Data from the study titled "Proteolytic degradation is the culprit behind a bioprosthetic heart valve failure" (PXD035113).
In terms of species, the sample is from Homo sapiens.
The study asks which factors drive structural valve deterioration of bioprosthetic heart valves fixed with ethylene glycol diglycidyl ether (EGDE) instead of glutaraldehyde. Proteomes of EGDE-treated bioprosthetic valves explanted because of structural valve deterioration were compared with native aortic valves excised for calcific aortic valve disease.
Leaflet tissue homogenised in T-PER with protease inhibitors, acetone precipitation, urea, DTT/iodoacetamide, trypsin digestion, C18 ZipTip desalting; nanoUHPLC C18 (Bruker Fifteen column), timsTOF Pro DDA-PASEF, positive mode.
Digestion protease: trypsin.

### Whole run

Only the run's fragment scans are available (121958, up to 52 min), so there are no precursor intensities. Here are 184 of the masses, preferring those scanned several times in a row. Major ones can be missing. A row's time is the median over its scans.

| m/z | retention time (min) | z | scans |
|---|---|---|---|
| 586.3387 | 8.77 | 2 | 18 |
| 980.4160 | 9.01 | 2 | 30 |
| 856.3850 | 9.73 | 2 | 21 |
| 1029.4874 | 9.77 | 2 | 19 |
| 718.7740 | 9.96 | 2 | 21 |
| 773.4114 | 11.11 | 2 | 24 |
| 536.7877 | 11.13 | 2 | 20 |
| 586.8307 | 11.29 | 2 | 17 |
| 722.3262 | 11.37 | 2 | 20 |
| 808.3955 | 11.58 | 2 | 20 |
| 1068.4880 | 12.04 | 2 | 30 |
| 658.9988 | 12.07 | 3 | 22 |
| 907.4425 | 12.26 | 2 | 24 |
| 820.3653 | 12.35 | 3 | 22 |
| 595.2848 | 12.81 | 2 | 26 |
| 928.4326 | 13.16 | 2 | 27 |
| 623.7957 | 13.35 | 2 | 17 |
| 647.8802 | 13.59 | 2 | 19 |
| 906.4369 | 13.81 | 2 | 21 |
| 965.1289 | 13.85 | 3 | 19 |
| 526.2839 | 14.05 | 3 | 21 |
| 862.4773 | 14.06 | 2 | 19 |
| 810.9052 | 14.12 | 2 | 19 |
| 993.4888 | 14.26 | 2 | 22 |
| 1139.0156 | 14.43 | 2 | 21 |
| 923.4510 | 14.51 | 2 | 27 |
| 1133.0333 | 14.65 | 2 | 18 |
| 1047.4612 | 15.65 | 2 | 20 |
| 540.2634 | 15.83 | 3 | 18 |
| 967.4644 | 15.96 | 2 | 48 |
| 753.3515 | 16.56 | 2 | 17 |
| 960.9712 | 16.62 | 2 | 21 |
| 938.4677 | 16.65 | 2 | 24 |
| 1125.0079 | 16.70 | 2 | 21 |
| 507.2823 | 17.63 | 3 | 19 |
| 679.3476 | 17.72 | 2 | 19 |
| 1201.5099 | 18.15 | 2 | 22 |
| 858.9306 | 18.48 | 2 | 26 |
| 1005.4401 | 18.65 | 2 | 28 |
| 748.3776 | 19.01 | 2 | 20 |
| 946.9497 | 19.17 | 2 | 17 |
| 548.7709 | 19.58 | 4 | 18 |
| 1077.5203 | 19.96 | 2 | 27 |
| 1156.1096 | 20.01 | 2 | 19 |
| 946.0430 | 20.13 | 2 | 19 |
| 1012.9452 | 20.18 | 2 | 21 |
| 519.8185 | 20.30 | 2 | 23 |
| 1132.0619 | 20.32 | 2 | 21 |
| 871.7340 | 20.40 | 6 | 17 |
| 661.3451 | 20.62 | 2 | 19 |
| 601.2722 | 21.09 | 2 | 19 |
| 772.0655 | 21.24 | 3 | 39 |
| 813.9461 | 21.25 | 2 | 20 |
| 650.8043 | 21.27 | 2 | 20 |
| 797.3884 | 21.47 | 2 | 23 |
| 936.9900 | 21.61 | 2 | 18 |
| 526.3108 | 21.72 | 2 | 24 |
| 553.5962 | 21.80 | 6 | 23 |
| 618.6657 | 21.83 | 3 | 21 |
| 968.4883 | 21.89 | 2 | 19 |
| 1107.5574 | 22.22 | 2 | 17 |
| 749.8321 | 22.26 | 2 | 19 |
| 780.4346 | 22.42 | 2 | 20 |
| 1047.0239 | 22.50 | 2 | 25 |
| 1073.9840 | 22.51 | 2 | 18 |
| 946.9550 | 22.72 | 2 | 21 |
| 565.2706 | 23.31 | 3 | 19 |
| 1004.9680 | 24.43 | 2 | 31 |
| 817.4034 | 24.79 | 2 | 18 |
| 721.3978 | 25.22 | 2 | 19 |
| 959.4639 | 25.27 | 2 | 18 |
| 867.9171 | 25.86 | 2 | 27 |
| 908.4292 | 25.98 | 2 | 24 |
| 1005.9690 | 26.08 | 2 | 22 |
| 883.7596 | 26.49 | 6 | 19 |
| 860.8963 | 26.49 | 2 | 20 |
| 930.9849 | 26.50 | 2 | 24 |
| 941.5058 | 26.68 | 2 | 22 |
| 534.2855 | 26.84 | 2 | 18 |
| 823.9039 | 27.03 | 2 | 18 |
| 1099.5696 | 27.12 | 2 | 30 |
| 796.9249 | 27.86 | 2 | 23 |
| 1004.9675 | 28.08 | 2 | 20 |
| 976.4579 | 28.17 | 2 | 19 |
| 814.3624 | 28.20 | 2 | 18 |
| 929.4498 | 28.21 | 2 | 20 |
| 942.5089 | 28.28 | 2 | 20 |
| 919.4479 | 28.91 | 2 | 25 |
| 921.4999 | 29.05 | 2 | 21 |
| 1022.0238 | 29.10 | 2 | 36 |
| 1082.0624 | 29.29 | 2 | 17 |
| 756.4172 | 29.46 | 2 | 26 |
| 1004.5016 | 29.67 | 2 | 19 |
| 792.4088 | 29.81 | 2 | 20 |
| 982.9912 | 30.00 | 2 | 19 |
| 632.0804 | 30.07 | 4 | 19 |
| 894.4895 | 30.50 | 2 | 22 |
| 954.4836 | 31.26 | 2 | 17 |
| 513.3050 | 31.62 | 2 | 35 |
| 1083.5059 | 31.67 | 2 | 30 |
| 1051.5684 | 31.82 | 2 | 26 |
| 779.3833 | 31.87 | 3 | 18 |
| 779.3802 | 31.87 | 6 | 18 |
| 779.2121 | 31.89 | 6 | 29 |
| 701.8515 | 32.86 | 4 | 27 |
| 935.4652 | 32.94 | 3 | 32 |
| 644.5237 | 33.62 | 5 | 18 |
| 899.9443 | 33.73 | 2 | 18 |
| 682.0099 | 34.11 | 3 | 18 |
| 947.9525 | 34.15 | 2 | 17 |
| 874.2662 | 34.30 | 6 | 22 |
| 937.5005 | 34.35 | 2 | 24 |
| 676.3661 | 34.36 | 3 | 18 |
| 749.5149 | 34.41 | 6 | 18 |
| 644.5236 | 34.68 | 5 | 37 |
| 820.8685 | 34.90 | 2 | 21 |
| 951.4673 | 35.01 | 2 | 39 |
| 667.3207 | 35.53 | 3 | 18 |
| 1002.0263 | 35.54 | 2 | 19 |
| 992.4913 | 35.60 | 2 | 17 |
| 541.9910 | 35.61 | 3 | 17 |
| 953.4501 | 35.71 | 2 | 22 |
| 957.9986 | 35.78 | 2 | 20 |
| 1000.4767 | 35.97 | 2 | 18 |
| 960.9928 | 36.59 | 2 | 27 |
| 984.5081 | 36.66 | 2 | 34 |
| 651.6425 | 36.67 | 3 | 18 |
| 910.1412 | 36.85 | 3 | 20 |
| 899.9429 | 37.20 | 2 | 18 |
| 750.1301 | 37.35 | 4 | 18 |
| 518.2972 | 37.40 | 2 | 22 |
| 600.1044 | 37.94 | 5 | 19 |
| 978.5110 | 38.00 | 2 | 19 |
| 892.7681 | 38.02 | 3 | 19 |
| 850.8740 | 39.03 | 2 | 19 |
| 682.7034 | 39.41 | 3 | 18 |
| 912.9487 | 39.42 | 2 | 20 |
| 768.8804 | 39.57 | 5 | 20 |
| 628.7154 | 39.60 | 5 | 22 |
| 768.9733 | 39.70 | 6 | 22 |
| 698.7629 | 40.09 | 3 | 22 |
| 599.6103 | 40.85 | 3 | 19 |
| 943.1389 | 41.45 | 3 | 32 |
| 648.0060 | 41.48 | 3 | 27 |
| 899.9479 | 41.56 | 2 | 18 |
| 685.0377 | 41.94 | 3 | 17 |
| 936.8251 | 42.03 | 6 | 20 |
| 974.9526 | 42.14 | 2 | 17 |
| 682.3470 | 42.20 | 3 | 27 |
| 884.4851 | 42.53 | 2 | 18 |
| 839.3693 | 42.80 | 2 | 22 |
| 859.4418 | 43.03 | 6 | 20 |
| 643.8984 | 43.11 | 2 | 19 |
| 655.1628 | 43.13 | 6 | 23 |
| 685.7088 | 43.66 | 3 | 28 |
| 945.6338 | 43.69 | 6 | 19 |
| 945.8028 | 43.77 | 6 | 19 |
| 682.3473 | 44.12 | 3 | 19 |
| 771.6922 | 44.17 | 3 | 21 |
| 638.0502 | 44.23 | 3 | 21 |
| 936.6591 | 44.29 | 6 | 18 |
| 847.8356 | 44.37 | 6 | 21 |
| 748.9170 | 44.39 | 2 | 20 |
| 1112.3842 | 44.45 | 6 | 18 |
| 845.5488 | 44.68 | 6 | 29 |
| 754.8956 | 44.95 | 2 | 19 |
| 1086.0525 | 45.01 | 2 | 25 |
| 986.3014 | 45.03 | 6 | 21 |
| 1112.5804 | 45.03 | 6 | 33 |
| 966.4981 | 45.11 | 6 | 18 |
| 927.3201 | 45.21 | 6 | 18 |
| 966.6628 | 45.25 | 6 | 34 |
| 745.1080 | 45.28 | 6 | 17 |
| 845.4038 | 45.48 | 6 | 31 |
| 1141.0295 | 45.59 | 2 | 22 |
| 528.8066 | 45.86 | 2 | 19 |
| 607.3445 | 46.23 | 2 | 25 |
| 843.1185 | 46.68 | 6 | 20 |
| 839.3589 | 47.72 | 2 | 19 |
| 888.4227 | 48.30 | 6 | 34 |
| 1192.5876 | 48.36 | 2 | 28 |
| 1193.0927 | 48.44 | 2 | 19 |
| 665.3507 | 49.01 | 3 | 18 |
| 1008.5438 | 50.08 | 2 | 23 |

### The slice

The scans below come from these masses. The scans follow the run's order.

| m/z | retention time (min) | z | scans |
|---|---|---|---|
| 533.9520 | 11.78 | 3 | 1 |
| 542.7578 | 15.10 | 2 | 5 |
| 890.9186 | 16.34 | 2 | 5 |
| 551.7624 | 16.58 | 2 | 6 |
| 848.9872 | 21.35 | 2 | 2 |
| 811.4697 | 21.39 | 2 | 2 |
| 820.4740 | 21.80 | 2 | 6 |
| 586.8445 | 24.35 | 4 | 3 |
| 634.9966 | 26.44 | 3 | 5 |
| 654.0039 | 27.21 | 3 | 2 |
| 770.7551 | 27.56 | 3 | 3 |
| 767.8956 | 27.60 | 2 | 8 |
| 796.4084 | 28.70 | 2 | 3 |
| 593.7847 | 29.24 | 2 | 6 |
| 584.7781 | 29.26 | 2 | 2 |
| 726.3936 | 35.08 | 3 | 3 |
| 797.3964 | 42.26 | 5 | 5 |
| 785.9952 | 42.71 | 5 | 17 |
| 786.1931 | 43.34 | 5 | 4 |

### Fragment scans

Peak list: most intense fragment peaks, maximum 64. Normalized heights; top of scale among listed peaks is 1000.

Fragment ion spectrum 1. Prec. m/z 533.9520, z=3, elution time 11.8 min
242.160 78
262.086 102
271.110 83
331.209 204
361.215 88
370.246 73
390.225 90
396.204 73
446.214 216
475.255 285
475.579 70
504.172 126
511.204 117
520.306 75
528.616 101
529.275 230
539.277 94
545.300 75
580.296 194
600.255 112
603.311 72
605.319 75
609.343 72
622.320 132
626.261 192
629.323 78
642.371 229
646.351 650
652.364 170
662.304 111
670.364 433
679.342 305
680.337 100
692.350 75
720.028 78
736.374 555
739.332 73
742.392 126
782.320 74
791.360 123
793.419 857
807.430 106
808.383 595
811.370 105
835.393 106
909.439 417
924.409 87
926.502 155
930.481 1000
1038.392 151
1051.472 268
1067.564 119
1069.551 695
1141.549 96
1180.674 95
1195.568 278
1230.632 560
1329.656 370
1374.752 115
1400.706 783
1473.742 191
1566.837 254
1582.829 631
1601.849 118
Peak identities: y3 +GVR 331.209; y6 +ISD 646.351; y7 +F 793.419; y8 +H 930.481; y11 +VYH 1329.656; y12 +A 1400.706; y13^2 +A 736.374; b4 370.246; b6 +YH 670.364; b7 +H 807.430; b9 +FI 1067.564; y6-17 629.323; y12-17^2 692.350; b6-18 652.364; a6 642.371
Rank 1: KAAVYHHFISDGVR 0.99

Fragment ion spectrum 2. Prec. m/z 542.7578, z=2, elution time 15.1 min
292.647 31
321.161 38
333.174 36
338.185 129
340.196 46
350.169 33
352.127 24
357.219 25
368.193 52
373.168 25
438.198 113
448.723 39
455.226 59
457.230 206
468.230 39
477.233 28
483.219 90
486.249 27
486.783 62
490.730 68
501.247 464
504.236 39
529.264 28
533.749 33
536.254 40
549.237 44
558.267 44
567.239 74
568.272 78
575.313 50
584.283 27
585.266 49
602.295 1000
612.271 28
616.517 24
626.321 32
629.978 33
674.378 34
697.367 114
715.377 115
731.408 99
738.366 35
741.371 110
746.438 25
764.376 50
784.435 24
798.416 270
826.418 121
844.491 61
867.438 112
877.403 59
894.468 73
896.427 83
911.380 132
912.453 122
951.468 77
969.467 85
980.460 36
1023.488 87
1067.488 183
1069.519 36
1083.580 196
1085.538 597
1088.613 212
Peak identities: y2 +YR 338.185; y3 +Y 501.247; y4 +T 602.295; y5 +L 715.377; y6 +T(-h2o) 798.416; y7 +N 912.453; y8 +G 969.467; b5 483.219; y2-17 321.161; y4-18 584.283; y4-17 585.266; y4-18^2 292.647; y5-18 697.367; y8-18 951.468; b4-18 352.127; b6-17 567.239; a5 455.226; p-18^2 533.749; int GNT(-h2o)L 368.193
Rank 1: DGNT(-h2o)LTYYR 0.90

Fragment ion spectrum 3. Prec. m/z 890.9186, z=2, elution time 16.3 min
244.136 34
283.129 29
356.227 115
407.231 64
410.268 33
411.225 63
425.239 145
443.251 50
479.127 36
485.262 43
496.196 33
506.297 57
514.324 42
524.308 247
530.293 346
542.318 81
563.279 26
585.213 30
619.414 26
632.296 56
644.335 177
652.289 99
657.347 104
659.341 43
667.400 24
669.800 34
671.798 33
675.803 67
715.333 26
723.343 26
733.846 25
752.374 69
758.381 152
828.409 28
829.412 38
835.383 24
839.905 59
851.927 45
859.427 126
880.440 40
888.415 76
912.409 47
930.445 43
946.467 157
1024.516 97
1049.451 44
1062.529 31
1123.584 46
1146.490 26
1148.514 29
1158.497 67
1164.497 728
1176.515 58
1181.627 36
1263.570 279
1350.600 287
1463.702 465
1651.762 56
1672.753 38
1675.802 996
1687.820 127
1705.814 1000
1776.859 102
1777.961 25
Peak identities: no ion series assigned
Rank 1: no confident match

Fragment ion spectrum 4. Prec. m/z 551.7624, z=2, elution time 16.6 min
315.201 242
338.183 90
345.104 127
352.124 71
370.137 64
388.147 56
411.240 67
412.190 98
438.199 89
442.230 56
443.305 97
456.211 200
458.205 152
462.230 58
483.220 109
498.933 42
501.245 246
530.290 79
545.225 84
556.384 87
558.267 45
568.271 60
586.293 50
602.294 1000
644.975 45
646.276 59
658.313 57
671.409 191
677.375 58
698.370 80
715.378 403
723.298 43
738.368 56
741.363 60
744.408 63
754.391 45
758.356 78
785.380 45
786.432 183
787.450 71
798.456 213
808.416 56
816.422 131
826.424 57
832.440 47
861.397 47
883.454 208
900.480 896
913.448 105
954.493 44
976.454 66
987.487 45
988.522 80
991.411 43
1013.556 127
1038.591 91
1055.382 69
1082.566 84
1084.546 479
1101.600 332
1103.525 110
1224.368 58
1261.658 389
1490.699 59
Relative to scan 2, this peptide measures about 18.01 Da heavier. The peaks in common include that scan's y2, y3, y4 and y5. Shifted by that mass: that scan's y6 to 816.422, y8 to 987.487.
Peak identities: y2 +YR 338.183; y3 +Y 501.245; y4 +T 602.294; y5 +L 715.378; y6 +T 816.422; y8 +GN 987.487; b4 388.147; y7-17 913.448; b4-18 370.137; b5-18 483.220
Rank 1: DGNTLTYYR 0.99

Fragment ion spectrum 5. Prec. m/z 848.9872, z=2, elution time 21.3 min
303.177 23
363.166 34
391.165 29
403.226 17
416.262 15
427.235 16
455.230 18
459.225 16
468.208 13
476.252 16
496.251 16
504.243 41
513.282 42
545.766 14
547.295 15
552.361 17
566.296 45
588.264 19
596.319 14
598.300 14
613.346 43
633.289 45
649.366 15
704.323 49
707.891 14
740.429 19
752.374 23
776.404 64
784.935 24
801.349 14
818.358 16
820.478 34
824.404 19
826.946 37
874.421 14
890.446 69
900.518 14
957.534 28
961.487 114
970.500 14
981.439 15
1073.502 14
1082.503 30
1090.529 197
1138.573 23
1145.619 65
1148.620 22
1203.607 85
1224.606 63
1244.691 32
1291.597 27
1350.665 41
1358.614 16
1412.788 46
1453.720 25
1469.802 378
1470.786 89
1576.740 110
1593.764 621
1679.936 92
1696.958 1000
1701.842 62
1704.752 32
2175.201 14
Peak identities: y8 957.534; y10 +ST 1145.619; y11 +V 1244.691; y13 +PQ 1469.802; y14^2 +V 784.935; b5 552.361; b7 +ST 740.429; p 1696.958
Rank 1: KVPQVSTPTLVE(cam)VSR 0.30

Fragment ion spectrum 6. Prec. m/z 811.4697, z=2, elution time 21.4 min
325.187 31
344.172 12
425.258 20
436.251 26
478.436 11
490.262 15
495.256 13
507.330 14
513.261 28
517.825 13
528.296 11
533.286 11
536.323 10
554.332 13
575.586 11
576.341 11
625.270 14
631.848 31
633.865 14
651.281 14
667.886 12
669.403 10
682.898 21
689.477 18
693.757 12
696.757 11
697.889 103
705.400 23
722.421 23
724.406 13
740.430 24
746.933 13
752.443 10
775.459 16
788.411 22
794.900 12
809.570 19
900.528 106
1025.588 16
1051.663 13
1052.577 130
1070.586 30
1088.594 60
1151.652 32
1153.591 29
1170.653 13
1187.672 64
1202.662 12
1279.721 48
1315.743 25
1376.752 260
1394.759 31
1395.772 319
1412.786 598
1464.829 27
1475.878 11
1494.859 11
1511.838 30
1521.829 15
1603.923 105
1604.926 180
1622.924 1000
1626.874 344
Peak identities: no ion series assigned
Rank 1: unknown

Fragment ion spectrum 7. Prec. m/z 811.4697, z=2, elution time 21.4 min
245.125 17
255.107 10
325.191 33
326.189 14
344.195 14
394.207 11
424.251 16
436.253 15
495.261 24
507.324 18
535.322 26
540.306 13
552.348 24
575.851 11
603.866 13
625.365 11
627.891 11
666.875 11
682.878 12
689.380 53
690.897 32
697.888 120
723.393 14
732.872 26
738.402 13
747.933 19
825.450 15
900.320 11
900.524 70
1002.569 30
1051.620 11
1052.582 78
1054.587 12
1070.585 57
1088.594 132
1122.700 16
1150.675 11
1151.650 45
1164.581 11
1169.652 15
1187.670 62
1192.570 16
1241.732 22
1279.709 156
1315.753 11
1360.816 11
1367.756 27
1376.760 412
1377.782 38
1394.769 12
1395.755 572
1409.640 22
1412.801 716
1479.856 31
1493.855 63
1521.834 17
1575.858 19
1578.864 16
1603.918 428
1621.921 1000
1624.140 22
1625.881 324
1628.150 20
Peak identities: no ion series assigned
Rank 1: not identified

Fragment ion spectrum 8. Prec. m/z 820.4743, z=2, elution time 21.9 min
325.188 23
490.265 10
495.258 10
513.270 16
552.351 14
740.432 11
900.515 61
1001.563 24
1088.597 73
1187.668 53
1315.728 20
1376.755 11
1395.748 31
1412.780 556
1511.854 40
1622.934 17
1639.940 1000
Peak identities: y4 490.265; y8 900.515; y9 +T 1001.563; y10 +S 1088.597; y11 +V 1187.668; y12 +Q 1315.728; y13 +P 1412.780; y14 +V 1511.854; b5 552.351; b7 +ST 740.432; y13-17 1395.748; p 1639.940; int VPQ 325.188; int PQVST 513.270
Rank 1: KVPQVSTPTLVEVSR 0.99

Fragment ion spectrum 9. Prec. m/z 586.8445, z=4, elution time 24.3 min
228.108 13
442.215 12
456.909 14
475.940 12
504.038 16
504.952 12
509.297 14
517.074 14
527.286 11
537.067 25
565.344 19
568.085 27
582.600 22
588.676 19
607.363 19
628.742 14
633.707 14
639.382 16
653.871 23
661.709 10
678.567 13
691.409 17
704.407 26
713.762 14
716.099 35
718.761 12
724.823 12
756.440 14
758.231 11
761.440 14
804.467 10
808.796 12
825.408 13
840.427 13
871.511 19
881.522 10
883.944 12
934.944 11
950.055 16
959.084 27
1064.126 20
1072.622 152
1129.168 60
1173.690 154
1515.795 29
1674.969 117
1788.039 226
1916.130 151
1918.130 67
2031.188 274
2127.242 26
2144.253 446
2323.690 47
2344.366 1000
Peak identities: y14 1674.969; y15 +L 1788.039; y16 +K 1916.130; y16^3 639.382; y17 +D 2031.188; y18 +L 2144.253; y18^2 1072.622; y19^2 +I 1129.168; y11-17^2 653.871; y12-17^2 704.407; y16-17^2 950.055; y18-17 2127.242; y18-17^2 1064.126; p 2344.366
Rank 1: SILDKLHLTQRPTLNRPVSR 0.90

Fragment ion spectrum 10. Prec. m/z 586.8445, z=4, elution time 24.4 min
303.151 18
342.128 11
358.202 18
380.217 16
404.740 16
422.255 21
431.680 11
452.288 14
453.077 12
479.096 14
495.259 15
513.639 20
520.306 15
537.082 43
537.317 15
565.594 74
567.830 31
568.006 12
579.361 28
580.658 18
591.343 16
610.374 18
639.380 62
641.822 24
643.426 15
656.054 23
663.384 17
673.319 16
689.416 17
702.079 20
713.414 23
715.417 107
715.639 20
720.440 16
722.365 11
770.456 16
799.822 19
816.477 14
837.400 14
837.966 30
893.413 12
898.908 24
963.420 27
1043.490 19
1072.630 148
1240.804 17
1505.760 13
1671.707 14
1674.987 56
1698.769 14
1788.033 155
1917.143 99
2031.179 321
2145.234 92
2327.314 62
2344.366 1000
The same precursor as scan 9 and at about the same time. Shared peaks include that scan's y15, y16^3, y17 and y18^2.
Peak identities: y9^2 520.306; y14^2 837.966; y15 +L 1788.033; y16^3 +K 639.380; y17 +D 2031.179; y18^2 +L 1072.630; y18^3 715.417; p 2344.366
Rank 1: SILDKLHLTQRPTLNRPVSR 0.90

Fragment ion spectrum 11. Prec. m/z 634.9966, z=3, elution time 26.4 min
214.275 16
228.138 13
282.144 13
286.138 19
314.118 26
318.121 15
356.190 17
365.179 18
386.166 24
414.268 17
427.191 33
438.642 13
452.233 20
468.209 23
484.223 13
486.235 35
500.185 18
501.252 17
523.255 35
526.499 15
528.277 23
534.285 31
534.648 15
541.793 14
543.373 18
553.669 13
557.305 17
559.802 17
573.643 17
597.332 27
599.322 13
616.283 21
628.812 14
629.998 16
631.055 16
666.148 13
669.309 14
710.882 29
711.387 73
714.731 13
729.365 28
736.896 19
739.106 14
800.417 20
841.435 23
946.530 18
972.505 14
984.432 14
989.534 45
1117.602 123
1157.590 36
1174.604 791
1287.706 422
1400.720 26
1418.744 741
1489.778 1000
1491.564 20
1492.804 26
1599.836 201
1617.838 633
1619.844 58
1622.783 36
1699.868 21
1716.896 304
Peak identities: y4 543.373; y8 989.534; y9 +Q 1117.602; y10 +G 1174.604; y11 +L 1287.706; y12 +M 1418.744; y13 +A 1489.778; y14 +Q 1617.838; y15 +V 1716.896; b3 +GEV 286.138; b6 +QAM 616.283; b7 +L 729.365; y8-17 972.505; y10-17 1157.590; y12-18 1400.720; y14-18 1599.836; y14-18^2 800.417; y15-17 1699.868; b5-17 468.209; b10-17 984.432; int EELR 528.277
Rank 1: GEVQAMLGQSTEELRVR 0.99

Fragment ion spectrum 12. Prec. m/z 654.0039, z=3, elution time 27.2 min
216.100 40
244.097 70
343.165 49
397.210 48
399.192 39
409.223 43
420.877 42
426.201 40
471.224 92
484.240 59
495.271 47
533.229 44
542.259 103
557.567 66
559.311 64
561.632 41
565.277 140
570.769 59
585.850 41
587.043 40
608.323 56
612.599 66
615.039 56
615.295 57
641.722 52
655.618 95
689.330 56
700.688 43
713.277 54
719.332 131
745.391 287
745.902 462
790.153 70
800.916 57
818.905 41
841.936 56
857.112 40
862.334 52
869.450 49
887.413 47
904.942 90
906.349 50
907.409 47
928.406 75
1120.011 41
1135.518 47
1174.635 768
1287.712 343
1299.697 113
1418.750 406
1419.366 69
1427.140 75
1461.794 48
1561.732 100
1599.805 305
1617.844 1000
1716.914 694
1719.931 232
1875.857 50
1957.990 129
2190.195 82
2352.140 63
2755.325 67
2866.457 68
Against scan 11, the neutral mass is about 57.02 Da heavier. The peaks in common include that scan's y11, y12, y14 and y15. Shifted by that mass: that scan's b3 to 343.165, y9 to 1174.635 (y10 here).
Peak identities: y8^2 495.271; y9^2 +Q 559.311; y10 +G 1174.635; y11 +L 1287.712; y12 +M 1418.750; y13^2 +A 745.391; y14 +Q 1617.844; y15 +V 1716.914; b2 +(cam)-GE 244.097; b3 +V 343.165; b4 +Q 471.224; b5 +A 542.259; y14-18 1599.805; y14-17^2 800.916; a2 216.100
Rank 1: (cam)-GEVQAMLGQSTEELRVR 0.55; or GE(cam)VQAMLGQSTEELRVR 0.15
These differ only in where the modification sits.

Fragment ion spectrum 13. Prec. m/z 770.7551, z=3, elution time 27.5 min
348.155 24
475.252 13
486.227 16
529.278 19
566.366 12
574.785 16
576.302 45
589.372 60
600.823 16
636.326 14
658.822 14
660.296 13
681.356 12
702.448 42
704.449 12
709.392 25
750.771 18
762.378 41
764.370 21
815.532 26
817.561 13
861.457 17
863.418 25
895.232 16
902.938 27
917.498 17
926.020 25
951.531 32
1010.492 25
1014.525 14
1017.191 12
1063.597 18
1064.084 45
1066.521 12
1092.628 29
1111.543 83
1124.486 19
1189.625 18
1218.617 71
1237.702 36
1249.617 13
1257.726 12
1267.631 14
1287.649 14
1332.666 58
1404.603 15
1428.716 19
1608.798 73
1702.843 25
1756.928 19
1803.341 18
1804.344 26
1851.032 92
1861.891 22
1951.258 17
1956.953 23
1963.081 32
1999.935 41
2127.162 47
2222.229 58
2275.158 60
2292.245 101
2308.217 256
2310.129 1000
Peak identities: y5 589.372; y6 +I 702.448; y7 +L 815.532; y9 +NY 1092.628; y16 1963.081; y17^2 +Y 1063.597; y17^3 709.392; b3 +SPY 348.155; b10 1218.617; b11 +N 1332.666; b13 +YL 1608.798; b14^2 +I 861.457; y10-18 1237.702
Rank 1: SPYIDKITHYNYLILSK(cam)GK 0.35

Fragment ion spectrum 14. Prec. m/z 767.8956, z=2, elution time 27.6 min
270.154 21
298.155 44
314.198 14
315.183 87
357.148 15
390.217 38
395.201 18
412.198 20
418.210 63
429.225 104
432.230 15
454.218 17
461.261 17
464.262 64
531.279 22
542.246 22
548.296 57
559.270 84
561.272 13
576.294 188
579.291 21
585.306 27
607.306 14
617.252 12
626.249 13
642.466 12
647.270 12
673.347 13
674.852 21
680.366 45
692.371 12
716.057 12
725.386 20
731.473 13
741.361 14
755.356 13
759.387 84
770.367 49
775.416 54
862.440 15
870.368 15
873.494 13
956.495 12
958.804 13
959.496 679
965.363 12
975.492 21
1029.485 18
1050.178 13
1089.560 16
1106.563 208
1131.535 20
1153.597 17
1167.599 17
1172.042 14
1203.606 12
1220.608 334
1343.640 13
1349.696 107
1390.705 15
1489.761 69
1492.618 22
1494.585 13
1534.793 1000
Peak identities: y4 464.262; y5 +D 579.291; y7 +PV 775.416; y8 +S 862.440; y9 +P 959.496; y10 +F 1106.563; y11 +N 1220.608; y12^2 +K 674.852; b2 +WK 315.183; b3 +N 429.225; b4 +F 576.294; b5 +P 673.347; b8 +SPV 956.495; b11^2 +DAA 607.306; y5-18 561.272; b2-17 298.155; b3-17 412.198; b4-17 559.270; b12-17 1343.640; a4 548.296; p-17^2 759.387; int KNF 390.217
Rank 1: WKNFPSPVDAAFR 0.99

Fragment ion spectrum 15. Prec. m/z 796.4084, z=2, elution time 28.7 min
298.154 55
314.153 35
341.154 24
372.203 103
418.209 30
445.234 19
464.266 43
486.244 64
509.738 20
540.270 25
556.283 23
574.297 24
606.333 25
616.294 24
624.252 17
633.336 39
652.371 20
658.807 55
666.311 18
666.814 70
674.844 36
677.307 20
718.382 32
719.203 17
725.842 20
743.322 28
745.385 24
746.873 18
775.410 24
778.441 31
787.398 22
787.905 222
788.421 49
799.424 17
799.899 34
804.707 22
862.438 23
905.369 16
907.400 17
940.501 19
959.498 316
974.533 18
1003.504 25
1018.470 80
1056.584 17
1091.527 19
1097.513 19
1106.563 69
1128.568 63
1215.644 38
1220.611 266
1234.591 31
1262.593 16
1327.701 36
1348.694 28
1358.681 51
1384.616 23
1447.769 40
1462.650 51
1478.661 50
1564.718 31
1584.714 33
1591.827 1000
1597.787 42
Against scan 14, the neutral mass is about 57.03 Da heavier. Recurring here: scan 14's y4, y7, y8, y9, y10, y11 and y12^2. Shifted by that mass: that scan's b2 to 372.203, b3 to 486.244.
Peak identities: y4 464.266; y7 +PVD 775.410; y8 +S 862.438; y9 +P 959.498; y10 +F 1106.563; y11 +N 1220.611; y12 +K 1348.694; y12^2 674.844; b2 +(cam)-WK 372.203; b3 +N 486.244; b9 1128.568; b4-17 616.294; p-18^2 787.398; p-17^2 787.905
Rank 1: (cam)-WKNFPSPVDAAFR 0.85

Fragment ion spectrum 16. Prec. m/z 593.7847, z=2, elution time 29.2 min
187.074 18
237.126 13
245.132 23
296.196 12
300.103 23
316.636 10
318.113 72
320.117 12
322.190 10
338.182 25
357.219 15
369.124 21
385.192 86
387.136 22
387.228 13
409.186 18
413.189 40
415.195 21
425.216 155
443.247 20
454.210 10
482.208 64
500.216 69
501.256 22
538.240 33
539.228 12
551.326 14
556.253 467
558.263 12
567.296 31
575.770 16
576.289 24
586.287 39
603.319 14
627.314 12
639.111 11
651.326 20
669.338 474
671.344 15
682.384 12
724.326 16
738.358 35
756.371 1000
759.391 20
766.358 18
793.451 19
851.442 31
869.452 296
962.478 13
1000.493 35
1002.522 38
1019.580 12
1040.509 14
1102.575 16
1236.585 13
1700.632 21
Peak identities: y2 +YR 338.182; y3 +S 425.216; y4 +M 556.253; y5 +I 669.338; y6 +S 756.371; y7 +L 869.452; y8 +M 1000.493; b2 +EG 187.074; b3 +M 318.113; y4-18 538.240; y4-17 539.228; y5-18 651.326; y6-18 738.358; y7-18 851.442; b3-18 300.103; b4-18 413.189; b5-18 500.216; int ML 245.132
Rank 1: EGMLSIMSYR 0.99

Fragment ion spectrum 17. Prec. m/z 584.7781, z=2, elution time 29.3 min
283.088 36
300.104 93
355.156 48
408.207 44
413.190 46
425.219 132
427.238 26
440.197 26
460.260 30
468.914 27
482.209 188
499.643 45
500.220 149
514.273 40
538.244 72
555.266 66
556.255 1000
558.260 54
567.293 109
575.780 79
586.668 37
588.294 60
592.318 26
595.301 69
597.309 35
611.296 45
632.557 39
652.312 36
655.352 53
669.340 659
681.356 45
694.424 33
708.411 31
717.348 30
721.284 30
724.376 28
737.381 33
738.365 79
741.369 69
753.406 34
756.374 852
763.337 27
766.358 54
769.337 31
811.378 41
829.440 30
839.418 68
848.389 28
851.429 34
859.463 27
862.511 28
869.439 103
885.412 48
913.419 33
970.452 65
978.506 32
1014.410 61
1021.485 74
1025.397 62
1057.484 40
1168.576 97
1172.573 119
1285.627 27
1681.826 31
Against scan 16, this peptide measures about 18.01 Da lighter. Shared peaks include that scan's y3, y4, y5, y6 and y7. Moved by the same mass: scan 16's b3 to 300.104.
Peak identities: y3 +SYR 425.219; y4 +M 556.255; y5 +I 669.340; y6 +S 756.374; y7 +L 869.439; b3 +(pyro)-EGM 300.104; b4 +L 413.190; b5 +S 500.220; y4-18 538.244; y5-17 652.312; y6-18 738.365; y7-18 851.429; b5-18 482.209; b6-18 595.301; p-18^2 575.780
Rank 1: (pyro)-EGMLSIMSYR 0.75

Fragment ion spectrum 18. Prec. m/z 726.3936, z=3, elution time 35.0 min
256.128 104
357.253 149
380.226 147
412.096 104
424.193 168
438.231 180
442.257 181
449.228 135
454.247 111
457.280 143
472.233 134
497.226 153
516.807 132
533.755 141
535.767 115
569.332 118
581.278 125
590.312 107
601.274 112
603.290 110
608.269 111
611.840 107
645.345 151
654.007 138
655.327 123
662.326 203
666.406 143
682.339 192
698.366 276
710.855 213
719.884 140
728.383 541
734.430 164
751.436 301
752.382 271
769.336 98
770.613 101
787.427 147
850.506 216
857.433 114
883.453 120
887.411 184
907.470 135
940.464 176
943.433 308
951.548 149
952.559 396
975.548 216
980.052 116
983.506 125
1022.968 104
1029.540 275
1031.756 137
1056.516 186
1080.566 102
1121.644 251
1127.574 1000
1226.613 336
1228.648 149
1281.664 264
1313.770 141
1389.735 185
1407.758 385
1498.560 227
Peak identities: y4 438.231; y7 +SLI 751.436; y8 +V 850.506; y9 +T 951.548; y11 +AV 1121.644; y19^2 980.052; b5 603.290; b9 943.433; b10 +L 1056.516; b12 +AV 1226.613; y10-18^2 516.807; b6-18 682.339; b13-18^2 655.327
Rank 1: SMVREPGEGLAVTVSLIGAYK 0.90

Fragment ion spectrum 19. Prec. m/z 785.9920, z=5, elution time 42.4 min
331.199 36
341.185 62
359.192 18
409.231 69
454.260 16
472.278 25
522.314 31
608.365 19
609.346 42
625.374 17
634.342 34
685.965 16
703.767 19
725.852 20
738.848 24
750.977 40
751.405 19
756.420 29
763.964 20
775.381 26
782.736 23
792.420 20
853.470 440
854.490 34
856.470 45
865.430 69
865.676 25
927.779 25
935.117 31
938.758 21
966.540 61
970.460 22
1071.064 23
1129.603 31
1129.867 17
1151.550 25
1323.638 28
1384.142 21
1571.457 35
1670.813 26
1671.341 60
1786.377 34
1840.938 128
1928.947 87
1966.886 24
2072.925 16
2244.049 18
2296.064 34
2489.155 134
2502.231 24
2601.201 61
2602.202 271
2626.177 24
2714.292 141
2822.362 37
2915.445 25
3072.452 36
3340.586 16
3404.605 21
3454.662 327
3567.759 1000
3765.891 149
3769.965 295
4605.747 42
Peak identities: y3 +PHR 409.231; y4 +L 522.314; y5 +S 609.346; y6 +F 756.420; y7 +P 853.470; y8 +L 966.540; y9 +Y 1129.603; y22 2822.362; y27 3454.662; y28 +I 3567.759; y29^2 +I 1840.938; b4 359.192; b5 +I 472.278; b28 3404.605; b4-18 341.185; b5-18 454.260; a4 331.199
Rank 1: ASSIIDELFQDRFFTREPQDTYHYLPFSLPHR 0.90

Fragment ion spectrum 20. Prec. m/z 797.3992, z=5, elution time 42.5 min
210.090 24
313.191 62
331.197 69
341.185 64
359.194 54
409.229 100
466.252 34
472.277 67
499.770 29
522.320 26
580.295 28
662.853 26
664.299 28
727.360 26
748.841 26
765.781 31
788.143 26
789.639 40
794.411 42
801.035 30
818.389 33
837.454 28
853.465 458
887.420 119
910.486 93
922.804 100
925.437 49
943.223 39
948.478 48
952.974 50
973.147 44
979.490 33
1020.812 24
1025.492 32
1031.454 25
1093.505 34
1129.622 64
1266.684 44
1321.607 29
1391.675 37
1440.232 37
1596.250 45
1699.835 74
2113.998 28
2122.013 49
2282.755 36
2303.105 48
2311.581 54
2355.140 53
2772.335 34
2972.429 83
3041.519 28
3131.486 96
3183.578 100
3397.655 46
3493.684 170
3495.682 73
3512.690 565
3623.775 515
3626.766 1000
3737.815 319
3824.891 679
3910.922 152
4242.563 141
Peak identities: no ion series assigned
Rank 1: unassigned

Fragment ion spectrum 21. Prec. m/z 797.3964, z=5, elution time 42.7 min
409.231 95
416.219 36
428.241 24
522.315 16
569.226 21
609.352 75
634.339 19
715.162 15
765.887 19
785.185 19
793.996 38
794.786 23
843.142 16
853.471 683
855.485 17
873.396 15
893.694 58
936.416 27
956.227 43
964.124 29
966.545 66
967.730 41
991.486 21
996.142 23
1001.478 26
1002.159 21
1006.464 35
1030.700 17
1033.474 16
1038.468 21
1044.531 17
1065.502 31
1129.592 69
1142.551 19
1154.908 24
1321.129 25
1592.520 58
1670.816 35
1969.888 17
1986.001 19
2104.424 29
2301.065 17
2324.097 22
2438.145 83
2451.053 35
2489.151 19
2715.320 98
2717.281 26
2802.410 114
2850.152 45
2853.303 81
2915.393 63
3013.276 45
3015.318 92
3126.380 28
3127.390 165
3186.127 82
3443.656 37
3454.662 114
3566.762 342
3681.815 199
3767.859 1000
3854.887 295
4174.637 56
Peak identities: no ion series assigned
Rank 1: unknown

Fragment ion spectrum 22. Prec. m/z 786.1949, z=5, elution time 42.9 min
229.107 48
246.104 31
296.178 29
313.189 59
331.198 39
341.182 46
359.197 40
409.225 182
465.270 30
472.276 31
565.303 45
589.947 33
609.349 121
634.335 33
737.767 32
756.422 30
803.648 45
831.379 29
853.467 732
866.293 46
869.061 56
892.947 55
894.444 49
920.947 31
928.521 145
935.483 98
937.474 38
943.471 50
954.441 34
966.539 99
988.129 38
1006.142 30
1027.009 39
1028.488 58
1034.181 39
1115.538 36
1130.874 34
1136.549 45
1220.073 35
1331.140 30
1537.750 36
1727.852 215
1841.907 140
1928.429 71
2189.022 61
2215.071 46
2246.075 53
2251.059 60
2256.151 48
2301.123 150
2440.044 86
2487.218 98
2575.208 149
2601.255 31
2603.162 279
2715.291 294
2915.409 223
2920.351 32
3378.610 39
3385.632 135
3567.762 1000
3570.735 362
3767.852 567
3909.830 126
Peak identities: y3 +PHR 409.225; y5 +SL 609.349; y6 +F 756.422; y7 +P 853.467; y8 +L 966.539; y9^2 +Y 565.303; y27^2 1727.852; y28 +I 3567.762; y30 +SI 3767.852; b3 +ASS 246.104; b4 +I 359.197; b5 +I 472.276; b4-18 341.182; a4 331.198
Rank 1: ASSIIDELFQDRFFTREPQDTYHYLPFSLPHR via the M+1 peak 0.90

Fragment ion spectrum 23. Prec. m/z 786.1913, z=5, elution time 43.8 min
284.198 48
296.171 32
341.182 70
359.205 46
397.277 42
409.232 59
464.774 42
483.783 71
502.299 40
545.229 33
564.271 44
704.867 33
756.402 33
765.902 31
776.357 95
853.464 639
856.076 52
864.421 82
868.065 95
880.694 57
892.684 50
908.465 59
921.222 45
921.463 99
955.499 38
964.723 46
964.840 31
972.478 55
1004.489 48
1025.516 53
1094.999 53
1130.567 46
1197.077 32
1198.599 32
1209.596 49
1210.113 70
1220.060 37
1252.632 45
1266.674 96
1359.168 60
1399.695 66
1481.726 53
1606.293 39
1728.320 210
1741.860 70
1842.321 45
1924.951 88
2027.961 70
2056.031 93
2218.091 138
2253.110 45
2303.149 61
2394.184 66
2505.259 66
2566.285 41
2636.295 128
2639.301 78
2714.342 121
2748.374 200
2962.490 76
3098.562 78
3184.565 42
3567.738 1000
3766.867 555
Peak identities: y3 +PHR 409.232; y6 +FSL 756.402; y7 +P 853.464; y8^2 +L 483.783; y10 +HY 1266.674; y12^2 +TY 765.902; y28 3567.738; b17 2056.031; b20^2 +PQD 1198.599; y5-18^2 296.171; b4-18 341.182
Rank 1: ASSIIDELFQDRFFTREPQDTYHYLPFSLPHR via the M+1 peak 0.35; or ASSIIDELFQDRFFTREPQ(deam)DTYHYLPFSLPHR 0.30; or ASSIIDELFQ(deam)DRFFTREPQDTYHYLPFSLPHR 0.20

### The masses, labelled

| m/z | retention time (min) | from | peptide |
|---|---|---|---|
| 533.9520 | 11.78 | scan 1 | KAAVYHHFISDGVR |
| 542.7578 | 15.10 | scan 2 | DGNT(-h2o)LTYYR |
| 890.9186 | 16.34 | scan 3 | unassigned |
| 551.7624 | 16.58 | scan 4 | DGNTLTYYR |
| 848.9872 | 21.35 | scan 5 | KVPQVSTPTLVE(cam)VSR (only a guess) |
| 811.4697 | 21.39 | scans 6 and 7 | unassigned |
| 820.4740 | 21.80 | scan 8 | KVPQVSTPTLVEVSR |
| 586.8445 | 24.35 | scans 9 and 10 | SILDKLHLTQRPTLNRPVSR |
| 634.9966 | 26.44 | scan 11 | GEVQAMLGQSTEELRVR |
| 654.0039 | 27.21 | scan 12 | (cam)-GEVQAMLGQSTEELRVR (uncertain) |
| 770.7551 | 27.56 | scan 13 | SPYIDKITHYNYLILSK(cam)GK (only a guess) |
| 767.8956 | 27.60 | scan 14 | WKNFPSPVDAAFR |
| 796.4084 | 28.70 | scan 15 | (cam)-WKNFPSPVDAAFR |
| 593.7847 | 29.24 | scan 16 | EGMLSIMSYR |
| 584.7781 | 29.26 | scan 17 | (pyro)-EGMLSIMSYR (uncertain) |
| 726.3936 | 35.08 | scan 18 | SMVREPGEGLAVTVSLIGAYK |
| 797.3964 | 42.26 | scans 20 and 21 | unassigned |
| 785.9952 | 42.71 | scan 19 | ASSIIDELFQDRFFTREPQDTYHYLPFSLPHR |
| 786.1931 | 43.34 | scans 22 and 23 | ASSIIDELFQDRFFTREPQDTYHYLPFSLPHR via the M+1 peak |